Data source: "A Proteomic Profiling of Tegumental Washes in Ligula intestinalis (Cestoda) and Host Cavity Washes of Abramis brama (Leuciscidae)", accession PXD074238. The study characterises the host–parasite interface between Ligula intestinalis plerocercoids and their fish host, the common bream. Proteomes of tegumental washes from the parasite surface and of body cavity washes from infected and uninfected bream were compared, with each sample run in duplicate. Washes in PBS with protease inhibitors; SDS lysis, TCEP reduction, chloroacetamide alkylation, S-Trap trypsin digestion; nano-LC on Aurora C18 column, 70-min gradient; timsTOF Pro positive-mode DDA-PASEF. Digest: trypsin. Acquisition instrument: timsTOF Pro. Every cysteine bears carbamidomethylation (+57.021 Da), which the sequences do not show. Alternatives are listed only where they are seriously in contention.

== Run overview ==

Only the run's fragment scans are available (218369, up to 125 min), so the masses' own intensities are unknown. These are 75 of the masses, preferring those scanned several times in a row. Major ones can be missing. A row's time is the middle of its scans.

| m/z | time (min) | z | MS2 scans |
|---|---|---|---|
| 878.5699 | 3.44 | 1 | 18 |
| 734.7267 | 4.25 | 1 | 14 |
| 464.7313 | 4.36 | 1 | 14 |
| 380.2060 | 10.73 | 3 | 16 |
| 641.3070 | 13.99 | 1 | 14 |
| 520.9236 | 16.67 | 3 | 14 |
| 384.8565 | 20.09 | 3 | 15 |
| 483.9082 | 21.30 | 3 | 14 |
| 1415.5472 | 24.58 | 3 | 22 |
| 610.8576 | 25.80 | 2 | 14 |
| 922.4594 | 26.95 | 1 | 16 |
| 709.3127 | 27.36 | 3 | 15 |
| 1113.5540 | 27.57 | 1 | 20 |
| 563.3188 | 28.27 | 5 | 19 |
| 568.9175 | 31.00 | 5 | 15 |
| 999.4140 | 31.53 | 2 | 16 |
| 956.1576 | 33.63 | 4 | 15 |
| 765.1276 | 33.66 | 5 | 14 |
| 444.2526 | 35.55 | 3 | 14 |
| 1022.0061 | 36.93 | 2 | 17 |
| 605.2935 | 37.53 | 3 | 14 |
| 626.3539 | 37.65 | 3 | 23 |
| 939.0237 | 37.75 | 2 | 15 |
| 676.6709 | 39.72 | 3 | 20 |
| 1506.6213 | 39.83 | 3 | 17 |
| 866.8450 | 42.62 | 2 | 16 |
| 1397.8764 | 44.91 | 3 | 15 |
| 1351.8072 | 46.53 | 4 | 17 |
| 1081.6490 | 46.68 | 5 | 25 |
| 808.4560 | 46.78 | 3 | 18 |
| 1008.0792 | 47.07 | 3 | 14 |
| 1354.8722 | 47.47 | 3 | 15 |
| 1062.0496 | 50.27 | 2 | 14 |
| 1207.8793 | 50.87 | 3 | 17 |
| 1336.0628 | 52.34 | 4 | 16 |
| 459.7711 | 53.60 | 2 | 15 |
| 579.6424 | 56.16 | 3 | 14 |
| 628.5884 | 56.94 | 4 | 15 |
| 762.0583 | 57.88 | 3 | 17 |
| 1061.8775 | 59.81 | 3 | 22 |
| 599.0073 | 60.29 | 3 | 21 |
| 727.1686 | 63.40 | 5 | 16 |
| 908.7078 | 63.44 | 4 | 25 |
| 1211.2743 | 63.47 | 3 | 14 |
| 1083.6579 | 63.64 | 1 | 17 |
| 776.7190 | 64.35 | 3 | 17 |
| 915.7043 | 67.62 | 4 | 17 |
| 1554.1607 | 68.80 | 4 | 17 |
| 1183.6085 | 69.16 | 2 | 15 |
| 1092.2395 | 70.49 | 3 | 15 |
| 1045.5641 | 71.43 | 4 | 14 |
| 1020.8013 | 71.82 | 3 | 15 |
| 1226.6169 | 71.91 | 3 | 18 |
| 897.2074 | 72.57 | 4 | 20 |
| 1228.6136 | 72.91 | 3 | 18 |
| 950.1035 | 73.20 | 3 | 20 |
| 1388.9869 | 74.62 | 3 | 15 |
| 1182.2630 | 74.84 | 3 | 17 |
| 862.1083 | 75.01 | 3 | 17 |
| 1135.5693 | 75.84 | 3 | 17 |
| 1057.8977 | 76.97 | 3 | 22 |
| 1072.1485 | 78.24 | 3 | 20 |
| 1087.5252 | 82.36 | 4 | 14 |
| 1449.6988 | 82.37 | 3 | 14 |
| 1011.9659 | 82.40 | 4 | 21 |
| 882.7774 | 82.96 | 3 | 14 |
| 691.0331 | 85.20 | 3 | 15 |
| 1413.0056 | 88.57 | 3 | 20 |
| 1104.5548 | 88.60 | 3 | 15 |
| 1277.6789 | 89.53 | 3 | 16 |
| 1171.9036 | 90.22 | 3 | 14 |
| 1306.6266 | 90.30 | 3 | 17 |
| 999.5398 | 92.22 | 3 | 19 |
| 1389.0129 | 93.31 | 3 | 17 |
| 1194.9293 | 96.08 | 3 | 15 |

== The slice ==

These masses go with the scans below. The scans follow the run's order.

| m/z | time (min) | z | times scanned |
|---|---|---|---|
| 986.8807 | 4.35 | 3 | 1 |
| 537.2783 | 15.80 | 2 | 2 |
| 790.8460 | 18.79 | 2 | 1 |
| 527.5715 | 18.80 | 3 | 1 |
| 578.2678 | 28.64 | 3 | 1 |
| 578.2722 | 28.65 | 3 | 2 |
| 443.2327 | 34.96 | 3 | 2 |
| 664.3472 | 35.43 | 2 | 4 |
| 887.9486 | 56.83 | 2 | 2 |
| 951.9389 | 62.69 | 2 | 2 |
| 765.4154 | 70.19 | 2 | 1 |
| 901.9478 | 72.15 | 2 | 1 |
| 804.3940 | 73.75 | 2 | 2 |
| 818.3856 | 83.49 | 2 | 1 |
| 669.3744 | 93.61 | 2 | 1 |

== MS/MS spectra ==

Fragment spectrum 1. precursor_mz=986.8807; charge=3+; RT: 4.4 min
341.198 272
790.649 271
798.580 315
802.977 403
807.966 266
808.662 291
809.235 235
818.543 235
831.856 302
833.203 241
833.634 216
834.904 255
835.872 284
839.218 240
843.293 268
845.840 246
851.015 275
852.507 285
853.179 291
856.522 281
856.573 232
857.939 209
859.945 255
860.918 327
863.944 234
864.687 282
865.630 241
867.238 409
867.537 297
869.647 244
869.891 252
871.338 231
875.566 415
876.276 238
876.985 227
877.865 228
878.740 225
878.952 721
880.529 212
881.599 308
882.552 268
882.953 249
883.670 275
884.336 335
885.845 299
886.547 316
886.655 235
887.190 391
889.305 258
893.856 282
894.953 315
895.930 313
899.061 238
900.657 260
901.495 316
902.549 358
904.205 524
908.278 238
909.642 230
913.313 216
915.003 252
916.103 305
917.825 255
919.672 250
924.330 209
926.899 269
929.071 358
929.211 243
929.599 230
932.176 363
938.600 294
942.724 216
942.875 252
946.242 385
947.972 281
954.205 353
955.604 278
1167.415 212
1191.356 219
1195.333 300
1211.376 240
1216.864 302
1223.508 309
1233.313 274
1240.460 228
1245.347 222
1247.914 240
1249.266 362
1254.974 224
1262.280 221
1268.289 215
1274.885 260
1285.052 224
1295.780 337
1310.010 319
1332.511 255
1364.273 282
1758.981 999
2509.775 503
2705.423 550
Peptide call: unidentified

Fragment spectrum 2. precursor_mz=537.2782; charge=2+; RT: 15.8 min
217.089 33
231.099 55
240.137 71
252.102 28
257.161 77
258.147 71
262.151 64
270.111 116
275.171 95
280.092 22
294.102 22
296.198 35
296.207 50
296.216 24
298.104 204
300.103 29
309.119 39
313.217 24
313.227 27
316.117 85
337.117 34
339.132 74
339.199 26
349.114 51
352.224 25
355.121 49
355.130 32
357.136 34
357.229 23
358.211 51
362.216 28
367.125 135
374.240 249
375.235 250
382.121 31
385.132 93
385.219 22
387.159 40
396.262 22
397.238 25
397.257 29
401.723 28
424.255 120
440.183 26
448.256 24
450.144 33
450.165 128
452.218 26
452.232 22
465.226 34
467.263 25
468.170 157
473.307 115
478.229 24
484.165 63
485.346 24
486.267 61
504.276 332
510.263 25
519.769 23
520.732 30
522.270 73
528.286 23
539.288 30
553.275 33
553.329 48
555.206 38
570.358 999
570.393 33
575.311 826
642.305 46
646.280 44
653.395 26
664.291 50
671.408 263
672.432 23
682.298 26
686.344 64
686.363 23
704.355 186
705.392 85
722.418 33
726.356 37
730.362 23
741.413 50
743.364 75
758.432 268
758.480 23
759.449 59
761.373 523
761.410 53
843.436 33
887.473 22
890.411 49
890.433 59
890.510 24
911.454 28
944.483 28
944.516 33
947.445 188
Peptide call: EGESTPVVQK (prob. 0.99)
Assignments:
y_2-18 257.161
y_2-17 258.147
y_2 275.171
int. PVV 296.198
b_3-18 298.104
b_3 316.117
y_3 374.240
b_4-18 385.132
int. PVVQ 424.255
y_4 473.307
y_5-17 553.329
y_5 570.358
y_6-18 653.395
y_6 671.408
b_7-18 682.298
y_7-17 741.413
y_7 758.432
y_8 887.473
y_9 944.516

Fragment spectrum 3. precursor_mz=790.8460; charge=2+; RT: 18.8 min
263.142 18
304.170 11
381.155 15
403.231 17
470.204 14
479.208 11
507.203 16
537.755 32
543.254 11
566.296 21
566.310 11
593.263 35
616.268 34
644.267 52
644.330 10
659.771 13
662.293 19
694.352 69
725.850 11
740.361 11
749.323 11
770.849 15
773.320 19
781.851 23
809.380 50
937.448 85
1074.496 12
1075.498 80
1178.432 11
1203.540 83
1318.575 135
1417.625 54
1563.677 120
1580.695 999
Peptide call: YVDEHQNEYVER (prob. 0.99)
Assignments:
b_2 263.142
y_3 403.231
b_4 507.203
y_8^2 537.755
y_4 566.296
y_9-18^2 593.263
b_5 644.267
parent-18^2 781.851
y_6 809.380
y_7 937.448
y_8 1074.496
y_9 1203.540
y_10 1318.575
y_11 1417.625
parent 1580.695

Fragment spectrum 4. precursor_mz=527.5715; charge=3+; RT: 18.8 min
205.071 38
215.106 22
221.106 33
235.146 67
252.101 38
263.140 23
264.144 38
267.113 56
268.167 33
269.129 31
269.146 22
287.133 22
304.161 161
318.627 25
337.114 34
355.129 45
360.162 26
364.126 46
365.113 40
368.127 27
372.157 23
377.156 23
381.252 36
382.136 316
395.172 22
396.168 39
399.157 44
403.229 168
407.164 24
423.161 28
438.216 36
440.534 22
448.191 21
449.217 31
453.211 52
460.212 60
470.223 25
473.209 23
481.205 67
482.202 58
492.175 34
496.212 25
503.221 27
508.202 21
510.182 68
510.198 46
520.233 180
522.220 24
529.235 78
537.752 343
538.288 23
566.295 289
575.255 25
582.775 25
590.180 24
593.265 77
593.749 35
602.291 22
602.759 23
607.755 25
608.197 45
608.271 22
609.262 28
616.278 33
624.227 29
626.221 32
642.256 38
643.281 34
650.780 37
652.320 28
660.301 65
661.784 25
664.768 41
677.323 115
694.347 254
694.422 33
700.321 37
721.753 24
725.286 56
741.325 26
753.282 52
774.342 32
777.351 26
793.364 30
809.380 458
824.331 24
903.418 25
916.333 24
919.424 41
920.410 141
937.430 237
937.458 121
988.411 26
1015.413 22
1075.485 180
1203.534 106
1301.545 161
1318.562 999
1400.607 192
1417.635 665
Same neutral mass as scan 3, in a different charge state and at about the same time. Shared peaks include that scan's y_3, y_4, y_6, y_7, y_8^2, y_9, y_10 and y_11.
Peptide call: YVDEHQNEYVER (prob. 0.99)
Assignments:
a_2 235.146
b_2 263.140
y_2-17 287.133
y_2 304.161
int. DEH-18 364.126
int. DEH 382.136
y_3 403.229
y_7-18^2 460.212
int. VDEH 481.205
b_8^2 508.202
int. DEHQ 510.198
y_8-17^2 529.235
y_8^2 537.752
y_4 566.295
y_9-18^2 593.265
y_10-18^2 650.780
y_5-18 677.323
y_11-18^2 700.321
y_6 809.380
y_7-18 919.424
y_7-17 920.410
y_7 937.430
b_8 1015.413
y_9 1203.534
y_10-17 1301.545
y_10 1318.562
y_11-17 1400.607
y_11 1417.635

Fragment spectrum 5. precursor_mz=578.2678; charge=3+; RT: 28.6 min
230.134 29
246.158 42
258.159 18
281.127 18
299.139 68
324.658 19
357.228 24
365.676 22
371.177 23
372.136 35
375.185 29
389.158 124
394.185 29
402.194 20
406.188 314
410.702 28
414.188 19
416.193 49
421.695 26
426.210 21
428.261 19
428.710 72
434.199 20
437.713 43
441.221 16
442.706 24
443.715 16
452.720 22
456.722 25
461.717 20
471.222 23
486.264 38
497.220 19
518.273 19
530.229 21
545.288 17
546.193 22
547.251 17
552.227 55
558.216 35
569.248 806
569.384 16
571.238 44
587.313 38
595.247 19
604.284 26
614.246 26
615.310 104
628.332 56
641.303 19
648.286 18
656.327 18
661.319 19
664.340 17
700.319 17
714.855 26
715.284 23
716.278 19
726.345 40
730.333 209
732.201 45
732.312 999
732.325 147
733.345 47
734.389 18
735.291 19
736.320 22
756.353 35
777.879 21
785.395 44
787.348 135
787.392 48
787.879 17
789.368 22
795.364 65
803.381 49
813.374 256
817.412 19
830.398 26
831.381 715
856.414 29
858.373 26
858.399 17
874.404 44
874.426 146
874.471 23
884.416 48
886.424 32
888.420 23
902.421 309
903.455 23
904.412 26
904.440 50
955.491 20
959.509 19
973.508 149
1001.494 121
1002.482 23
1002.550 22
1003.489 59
Peptide call: SLREEDTAVYYCAR (prob. 0.99)
Assignments:
y_2 246.158
b_3 357.228
b_6^2 365.676
y_3-17 389.158
y_3 406.188
b_7^2 416.193
b_8-18^2 442.706
b_4 486.264
y_4-17 552.227
y_4 569.248
a_5 587.313
b_5 615.310
y_5-17 715.284
b_6 730.333
y_5 732.312
b_7-18 813.374
b_7 831.381
a_8 874.426
b_8-18 884.416
b_8 902.421
b_9 1001.494

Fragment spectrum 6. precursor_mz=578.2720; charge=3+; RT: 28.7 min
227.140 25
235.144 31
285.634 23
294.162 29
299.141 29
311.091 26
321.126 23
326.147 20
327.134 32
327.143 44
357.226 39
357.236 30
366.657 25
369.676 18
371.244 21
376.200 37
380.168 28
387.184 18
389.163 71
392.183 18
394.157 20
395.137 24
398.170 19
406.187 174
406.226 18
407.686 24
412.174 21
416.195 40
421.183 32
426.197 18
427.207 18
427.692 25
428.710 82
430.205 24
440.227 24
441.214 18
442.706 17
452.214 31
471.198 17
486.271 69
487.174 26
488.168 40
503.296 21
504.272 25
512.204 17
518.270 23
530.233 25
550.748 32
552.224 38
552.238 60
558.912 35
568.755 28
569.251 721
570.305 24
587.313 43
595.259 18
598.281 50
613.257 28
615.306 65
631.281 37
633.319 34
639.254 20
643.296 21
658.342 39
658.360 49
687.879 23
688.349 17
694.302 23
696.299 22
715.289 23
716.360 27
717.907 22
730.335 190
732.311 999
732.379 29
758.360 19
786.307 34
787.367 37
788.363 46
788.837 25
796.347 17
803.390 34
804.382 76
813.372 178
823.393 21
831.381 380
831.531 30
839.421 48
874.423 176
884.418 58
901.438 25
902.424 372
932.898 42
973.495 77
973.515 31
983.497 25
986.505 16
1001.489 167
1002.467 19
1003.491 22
Same precursor as scan 5 and at about the same time. The peaks in common include scan 5's b_6, b_7, b_7^2, b_8, b_9, y_3, y_4 and y_5.
Peptide call: SLREEDTAVYYCAR (prob. 0.99)
Assignments:
int. YY-28 299.141
int. YY 327.134
b_3 357.226
y_5^2 366.657
int. DTAV 387.184
y_3-17 389.163
int. YCA 395.137
y_3 406.187
b_7-17^2 407.686
b_7^2 416.195
b_8-18^2 442.706
b_4 486.271
y_9-18^2 550.748
y_4-17 552.224
y_4 569.251
a_5 587.313
b_5-17 598.281
b_5 615.306
y_5-17 715.289
b_6 730.335
y_5 732.311
a_7 803.390
b_7-18 813.372
y_13^2 823.393
b_7 831.381
a_8 874.423
b_8-18 884.418
b_8 902.424
a_9 973.495
b_9 1001.489

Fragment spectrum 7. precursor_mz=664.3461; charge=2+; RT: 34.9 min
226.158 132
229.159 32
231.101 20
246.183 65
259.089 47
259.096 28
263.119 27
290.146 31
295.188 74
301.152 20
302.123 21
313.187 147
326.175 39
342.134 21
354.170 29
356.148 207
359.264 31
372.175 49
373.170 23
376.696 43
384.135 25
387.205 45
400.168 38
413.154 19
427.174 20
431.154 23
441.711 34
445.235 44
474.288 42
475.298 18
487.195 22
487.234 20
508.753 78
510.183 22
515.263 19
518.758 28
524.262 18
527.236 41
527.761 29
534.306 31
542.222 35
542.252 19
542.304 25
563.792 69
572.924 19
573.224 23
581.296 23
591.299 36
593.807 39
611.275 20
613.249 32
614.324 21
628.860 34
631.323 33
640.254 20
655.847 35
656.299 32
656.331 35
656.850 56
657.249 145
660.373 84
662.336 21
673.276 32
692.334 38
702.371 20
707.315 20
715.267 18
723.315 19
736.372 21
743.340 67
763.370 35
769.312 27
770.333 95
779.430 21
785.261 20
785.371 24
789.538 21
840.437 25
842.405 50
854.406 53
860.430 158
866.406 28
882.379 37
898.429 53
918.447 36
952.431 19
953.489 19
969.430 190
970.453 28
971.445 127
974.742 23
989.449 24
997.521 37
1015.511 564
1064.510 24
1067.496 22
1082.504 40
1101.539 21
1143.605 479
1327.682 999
Peptide call: SPKPEEWDIVK (prob. 0.99)
Assignments:
y_2 246.183
b_3 313.187
int. PEE 356.148
y_3 359.264
int. EWD 431.154
y_4 474.288
int. PEEW 542.222
y_9-17^2 563.792
int. PKPEE 581.296
b_10^2 591.299
int. PEEWD 657.249
y_5 660.373
int. PEEWDI 770.333
b_7 854.406
y_7 918.447
b_8 969.430
y_8 1015.511
b_9-18 1064.510
b_9 1082.504
y_9 1143.605
parent 1327.682

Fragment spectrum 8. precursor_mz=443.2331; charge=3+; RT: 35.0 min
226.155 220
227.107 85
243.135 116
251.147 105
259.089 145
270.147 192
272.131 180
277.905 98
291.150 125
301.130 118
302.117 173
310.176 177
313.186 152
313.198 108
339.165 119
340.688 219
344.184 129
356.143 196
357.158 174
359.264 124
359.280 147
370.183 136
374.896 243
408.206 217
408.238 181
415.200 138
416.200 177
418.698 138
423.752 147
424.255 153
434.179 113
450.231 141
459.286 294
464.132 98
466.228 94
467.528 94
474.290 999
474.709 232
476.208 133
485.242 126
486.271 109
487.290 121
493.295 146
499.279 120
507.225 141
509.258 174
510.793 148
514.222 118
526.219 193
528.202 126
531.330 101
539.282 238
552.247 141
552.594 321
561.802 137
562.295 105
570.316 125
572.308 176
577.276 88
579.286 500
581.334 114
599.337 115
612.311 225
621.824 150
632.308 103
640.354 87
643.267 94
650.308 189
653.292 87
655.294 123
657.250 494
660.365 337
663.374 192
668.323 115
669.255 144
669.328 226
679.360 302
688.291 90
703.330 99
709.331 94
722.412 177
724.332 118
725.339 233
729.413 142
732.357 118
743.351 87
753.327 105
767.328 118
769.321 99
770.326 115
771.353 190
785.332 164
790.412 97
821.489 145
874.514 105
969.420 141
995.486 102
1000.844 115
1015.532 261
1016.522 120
The same neutral mass as scan 7, in a different charge state and at about the same time. The peaks in common include that scan's b_3, b_8, y_3, y_4 and y_5.
Peptide call: SPKPEEWDIVK (prob. 0.99)
Assignments:
b_5^2 270.147
b_3 313.186
y_3 359.264
b_7-18^2 418.698
y_4 474.290
b_8-18^2 476.208
b_5 539.282
y_9^2 572.308
y_10-17^2 612.311
b_6-18 650.308
y_5 660.365
b_6 668.323
b_8 969.420

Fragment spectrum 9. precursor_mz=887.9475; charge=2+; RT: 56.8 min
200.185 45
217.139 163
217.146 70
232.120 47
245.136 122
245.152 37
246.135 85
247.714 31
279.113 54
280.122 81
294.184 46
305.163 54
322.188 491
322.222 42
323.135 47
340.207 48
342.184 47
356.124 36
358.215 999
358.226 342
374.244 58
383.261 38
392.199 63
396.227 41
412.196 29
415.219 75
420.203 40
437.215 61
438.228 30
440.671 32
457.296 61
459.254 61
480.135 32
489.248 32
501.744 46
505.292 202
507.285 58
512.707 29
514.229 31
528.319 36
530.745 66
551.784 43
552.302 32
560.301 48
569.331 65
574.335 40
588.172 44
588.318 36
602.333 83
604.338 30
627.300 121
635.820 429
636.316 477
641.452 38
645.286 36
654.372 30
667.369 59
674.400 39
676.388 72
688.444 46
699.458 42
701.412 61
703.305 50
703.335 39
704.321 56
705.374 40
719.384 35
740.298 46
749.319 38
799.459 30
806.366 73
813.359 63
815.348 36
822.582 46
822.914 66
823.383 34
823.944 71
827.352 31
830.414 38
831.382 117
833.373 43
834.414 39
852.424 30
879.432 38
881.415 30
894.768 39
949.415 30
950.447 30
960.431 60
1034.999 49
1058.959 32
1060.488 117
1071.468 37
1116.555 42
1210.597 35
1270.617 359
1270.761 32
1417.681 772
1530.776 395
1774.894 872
Peptide call: MLLFPLTQQHEDFR (prob. 0.99)
Assignments:
a_2 217.139
b_2 245.136
y_2-17 305.163
y_2 322.188
b_3-18 340.207
b_3 358.215
int. LLF 374.244
y_3 437.215
b_4 505.292
y_8^2 530.745
b_5 602.333
y_10-17^2 627.300
y_10^2 635.820
y_10^2 M+1 636.316
y_5 703.305
int. PLTQQH 705.374
y_6-18 813.359
y_6 831.382
parent-17^2 879.432
y_8 1060.488
y_10 1270.617
y_11 1417.681
y_12 1530.776
parent 1774.894

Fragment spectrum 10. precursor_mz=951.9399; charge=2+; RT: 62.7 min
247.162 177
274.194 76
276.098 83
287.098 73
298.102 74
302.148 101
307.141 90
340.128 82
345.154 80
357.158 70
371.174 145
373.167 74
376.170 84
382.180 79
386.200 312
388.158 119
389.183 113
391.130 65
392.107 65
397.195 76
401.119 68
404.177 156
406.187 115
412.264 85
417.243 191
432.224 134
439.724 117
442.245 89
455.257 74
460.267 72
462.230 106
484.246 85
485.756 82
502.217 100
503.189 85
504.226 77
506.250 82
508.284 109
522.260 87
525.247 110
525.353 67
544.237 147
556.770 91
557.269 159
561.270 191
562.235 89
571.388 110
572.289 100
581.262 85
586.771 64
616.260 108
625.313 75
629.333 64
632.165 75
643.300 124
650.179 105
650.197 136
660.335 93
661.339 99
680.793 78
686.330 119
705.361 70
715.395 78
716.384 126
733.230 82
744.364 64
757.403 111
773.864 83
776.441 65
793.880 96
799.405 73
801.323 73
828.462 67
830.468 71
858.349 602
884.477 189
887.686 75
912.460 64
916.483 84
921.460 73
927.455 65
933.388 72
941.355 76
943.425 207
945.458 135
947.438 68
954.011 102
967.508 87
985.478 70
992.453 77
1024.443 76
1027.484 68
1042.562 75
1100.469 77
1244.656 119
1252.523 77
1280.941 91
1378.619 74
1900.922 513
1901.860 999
Peptide call: MGLSVSEVIEGYEMACK (prob. 0.80)
Assignments:
b_3 302.148
y_2 307.141
b_4-18 371.174
b_4 389.183
b_6-18 557.269
y_6 801.323
y_7 858.349
b_9 916.483
parent-17^2 943.425
y_9 1100.469

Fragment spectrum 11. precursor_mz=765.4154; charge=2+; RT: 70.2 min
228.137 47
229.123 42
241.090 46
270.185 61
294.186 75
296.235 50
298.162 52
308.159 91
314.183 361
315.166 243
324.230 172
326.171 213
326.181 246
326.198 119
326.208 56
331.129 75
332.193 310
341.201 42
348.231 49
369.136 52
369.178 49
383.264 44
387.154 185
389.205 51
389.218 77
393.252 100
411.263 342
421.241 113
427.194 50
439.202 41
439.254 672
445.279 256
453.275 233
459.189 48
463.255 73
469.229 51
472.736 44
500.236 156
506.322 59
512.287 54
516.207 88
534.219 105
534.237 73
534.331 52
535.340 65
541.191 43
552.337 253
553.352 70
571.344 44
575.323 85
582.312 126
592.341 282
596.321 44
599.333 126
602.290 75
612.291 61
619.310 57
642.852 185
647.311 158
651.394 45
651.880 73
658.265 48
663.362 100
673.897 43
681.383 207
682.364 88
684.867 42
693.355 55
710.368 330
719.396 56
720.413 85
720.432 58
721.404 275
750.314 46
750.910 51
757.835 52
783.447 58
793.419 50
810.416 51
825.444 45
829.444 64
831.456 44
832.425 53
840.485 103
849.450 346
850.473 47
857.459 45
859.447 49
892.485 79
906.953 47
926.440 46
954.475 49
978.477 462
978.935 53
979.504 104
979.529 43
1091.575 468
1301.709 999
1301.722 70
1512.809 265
Peptide call: (+27.99)-ISPLLEEQFLQGK (prob. 0.85)
Assignments:
b_3-18 308.159
y_3-18 314.183
y_3-17 315.166
int. PLL 324.230
b_3 326.171
y_3 332.193
int. EEQ 387.154
int. QFL 389.218
a_4 411.263
b_4-18 421.241
b_4 439.254
y_4 445.279
int. LEEQ 500.236
int. EEQF 534.219
b_5-18 534.331
b_5 552.337
y_5-17 575.323
int. PLLEE 582.312
y_5 592.341
y_11-17^2 642.852
b_6-18 663.362
b_6 681.383
int. PLLEEQ 710.368
y_6 720.413
b_7 810.416
y_7-17 832.425
y_7 849.450
y_8 978.477
y_9 1091.575
y_11 1301.709

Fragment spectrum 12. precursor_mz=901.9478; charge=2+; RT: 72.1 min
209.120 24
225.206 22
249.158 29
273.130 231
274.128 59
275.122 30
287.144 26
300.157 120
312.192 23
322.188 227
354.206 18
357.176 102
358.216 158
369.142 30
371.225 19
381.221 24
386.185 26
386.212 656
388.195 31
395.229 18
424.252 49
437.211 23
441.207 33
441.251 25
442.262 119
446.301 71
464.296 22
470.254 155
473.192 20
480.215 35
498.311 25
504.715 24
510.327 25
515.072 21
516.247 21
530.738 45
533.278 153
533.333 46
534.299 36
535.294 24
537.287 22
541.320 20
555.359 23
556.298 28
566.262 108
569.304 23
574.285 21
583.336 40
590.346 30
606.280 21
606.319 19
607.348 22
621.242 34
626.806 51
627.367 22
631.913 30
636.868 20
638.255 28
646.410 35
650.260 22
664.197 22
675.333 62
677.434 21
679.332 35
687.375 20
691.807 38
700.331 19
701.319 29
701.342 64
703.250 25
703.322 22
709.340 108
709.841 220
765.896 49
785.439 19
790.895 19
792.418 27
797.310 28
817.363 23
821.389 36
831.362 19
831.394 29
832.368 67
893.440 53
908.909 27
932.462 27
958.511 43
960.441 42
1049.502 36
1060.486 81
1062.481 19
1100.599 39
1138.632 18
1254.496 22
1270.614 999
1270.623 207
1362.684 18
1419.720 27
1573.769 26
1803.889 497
Relative to scan 9, this peptide measures about 28.00 Da heavier. The peaks in common include that scan's y_2, y_3, y_5, y_8, y_8^2 and y_10. Moved by the same mass: scan 9's b_2 to 273.130, b_3 to 386.212.
Peptide call: (+27.99)-MLLFPLTQQHEDFR (prob. 0.85)
Assignments:
b_2 273.130
int. PLT 312.192
y_2 322.188
a_3 358.216
b_3 386.212
y_3 437.211
y_7^2 480.215
y_8^2 530.738
b_4 533.278
y_4 566.262
y_10-18^2 626.806
b_11-17^2 675.333
y_11-18^2 700.331
y_5 703.322
y_11^2 709.340
y_12^2 765.896
y_6 831.362
parent-17^2 893.440
y_8 1060.486
b_9 1100.599
y_10 1270.614

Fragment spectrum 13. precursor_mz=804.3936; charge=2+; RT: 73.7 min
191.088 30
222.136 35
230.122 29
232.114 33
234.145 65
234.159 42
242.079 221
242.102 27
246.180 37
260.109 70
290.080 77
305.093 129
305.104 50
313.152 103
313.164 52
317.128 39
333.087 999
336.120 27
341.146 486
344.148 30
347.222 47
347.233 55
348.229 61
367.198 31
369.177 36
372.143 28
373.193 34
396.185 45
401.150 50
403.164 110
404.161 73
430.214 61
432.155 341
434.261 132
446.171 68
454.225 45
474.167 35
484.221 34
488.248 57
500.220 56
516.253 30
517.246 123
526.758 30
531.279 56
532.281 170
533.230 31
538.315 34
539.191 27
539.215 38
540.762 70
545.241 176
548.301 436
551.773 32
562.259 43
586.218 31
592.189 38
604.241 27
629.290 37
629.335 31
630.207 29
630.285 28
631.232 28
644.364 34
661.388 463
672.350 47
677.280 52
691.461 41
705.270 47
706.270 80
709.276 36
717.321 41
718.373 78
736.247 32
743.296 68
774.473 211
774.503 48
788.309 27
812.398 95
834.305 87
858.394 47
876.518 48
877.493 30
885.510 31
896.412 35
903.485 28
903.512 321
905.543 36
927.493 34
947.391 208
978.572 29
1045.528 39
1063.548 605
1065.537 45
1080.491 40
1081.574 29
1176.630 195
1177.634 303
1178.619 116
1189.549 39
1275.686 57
Peptide call: DGCVLCELINSLSK (prob. 0.99)
Assignments:
int. CV-28 232.114
y_2 234.145
int. CV 260.109
int. CE 290.080
a_3 305.093
int. GCV 317.128
b_3 333.087
y_3 347.233
int. CVL 373.193
int. LCE 403.164
a_4 404.161
int. GCVL 430.214
b_4 432.155
y_4 434.261
int. LCEL 516.253
a_5 517.246
y_5-17 531.279
y_9^2 532.281
b_5 545.241
y_5 548.301
y_6-17 644.364
y_6 661.388
a_6 677.280
b_6 705.270
y_12^2 718.373
y_7 774.473
b_7 834.305
y_8-18 885.510
y_8 903.512
b_8 947.391
y_9-18 1045.528
y_9 1063.548
y_10 1176.630
y_11 1275.686

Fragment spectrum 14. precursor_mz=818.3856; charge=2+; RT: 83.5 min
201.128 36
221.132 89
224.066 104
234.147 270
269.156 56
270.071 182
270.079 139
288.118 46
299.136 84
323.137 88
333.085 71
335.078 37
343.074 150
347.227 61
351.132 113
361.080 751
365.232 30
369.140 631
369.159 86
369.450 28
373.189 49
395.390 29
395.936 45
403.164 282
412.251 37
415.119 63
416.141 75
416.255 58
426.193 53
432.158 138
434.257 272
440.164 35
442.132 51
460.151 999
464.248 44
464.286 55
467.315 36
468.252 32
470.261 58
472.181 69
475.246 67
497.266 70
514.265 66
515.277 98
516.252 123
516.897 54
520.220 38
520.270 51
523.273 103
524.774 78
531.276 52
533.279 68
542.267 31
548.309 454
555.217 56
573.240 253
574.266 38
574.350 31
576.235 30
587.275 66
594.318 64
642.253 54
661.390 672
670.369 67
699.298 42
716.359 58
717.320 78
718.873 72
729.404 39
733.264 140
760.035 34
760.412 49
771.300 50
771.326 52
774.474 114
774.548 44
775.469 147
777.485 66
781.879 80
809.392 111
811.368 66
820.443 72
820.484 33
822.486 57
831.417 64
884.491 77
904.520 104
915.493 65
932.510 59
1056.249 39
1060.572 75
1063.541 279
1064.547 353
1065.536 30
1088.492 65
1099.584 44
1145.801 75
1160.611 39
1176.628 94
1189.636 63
Relative to scan 13, the neutral mass is about 27.98 Da heavier. Recurring here: that scan's y_2, y_3, y_4, y_5, y_6, y_7, y_9 and y_10. Moved by the same mass: that scan's b_3 to 361.080, b_4 to 460.151, b_6 to 733.264.
Peptide call: (+27.99)-DGCVLCELINSLSK (prob. 0.90)
Assignments:
y_2 234.147
a_3 333.085
b_3-18 343.074
y_3 347.227
b_3 361.080
int. CVL 373.189
int. LCE 403.164
y_4-18 416.255
a_4 432.158
y_4 434.257
b_4-18 442.132
b_4 460.151
int. ELIN 470.261
int. LCEL 516.252
y_9-18^2 523.273
y_5-17 531.276
y_5 548.309
b_5-18 555.217
b_5 573.240
y_6 661.390
b_6 733.264
y_7 774.474
parent-18^2 809.392
y_9 1063.541
y_9 M+1 1064.547
b_9 1088.492
y_10 1176.628

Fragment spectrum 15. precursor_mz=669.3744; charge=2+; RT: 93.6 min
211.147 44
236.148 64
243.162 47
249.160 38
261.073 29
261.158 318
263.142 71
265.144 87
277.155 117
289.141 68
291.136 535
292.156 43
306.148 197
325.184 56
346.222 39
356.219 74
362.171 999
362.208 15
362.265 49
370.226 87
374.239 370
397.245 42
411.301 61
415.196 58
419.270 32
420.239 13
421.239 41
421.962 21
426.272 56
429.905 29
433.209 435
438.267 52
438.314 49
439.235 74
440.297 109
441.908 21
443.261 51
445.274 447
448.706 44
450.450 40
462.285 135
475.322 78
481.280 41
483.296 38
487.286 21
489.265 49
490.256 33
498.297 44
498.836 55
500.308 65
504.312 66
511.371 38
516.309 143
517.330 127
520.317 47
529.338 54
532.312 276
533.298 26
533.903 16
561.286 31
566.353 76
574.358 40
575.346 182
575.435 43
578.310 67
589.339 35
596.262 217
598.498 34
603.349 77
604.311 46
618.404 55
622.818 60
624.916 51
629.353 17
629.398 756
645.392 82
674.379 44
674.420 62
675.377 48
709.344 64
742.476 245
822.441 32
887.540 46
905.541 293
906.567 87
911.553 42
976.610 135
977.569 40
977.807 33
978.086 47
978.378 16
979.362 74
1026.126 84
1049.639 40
Peptide call: (+27.99)-YVAAYLLAALGGK (prob. 0.90)
Assignments:
int. YL-28 249.160
y_3 261.158
a_2 263.142
int. YL 277.155
b_2 291.136
b_3 362.171
y_4 374.239
b_4-18 415.196
b_4 433.209
y_5 445.274
y_6 516.309
b_5 596.262
y_7 629.398
b_6 709.344
y_8 742.476
b_7 822.441
y_9 905.541

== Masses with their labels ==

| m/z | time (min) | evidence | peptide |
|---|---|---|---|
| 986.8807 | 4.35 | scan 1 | unknown |
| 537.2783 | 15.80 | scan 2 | EGESTPVVQK |
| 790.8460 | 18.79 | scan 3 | YVDEHQNEYVER |
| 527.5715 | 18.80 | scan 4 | YVDEHQNEYVER |
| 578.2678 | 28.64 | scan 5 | SLREEDTAVYYCAR |
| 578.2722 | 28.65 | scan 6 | SLREEDTAVYYCAR |
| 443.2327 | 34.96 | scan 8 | SPKPEEWDIVK |
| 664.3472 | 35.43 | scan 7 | SPKPEEWDIVK |
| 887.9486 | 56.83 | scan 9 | MLLFPLTQQHEDFR |
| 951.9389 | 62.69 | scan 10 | MGLSVSEVIEGYEMACK (uncertain) |
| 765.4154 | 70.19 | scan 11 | (+27.99)-ISPLLEEQFLQGK |
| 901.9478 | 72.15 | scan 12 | (+27.99)-MLLFPLTQQHEDFR |
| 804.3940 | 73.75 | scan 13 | DGCVLCELINSLSK |
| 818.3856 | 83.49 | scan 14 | (+27.99)-DGCVLCELINSLSK |
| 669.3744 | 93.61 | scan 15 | (+27.99)-YVAAYLLAALGGK |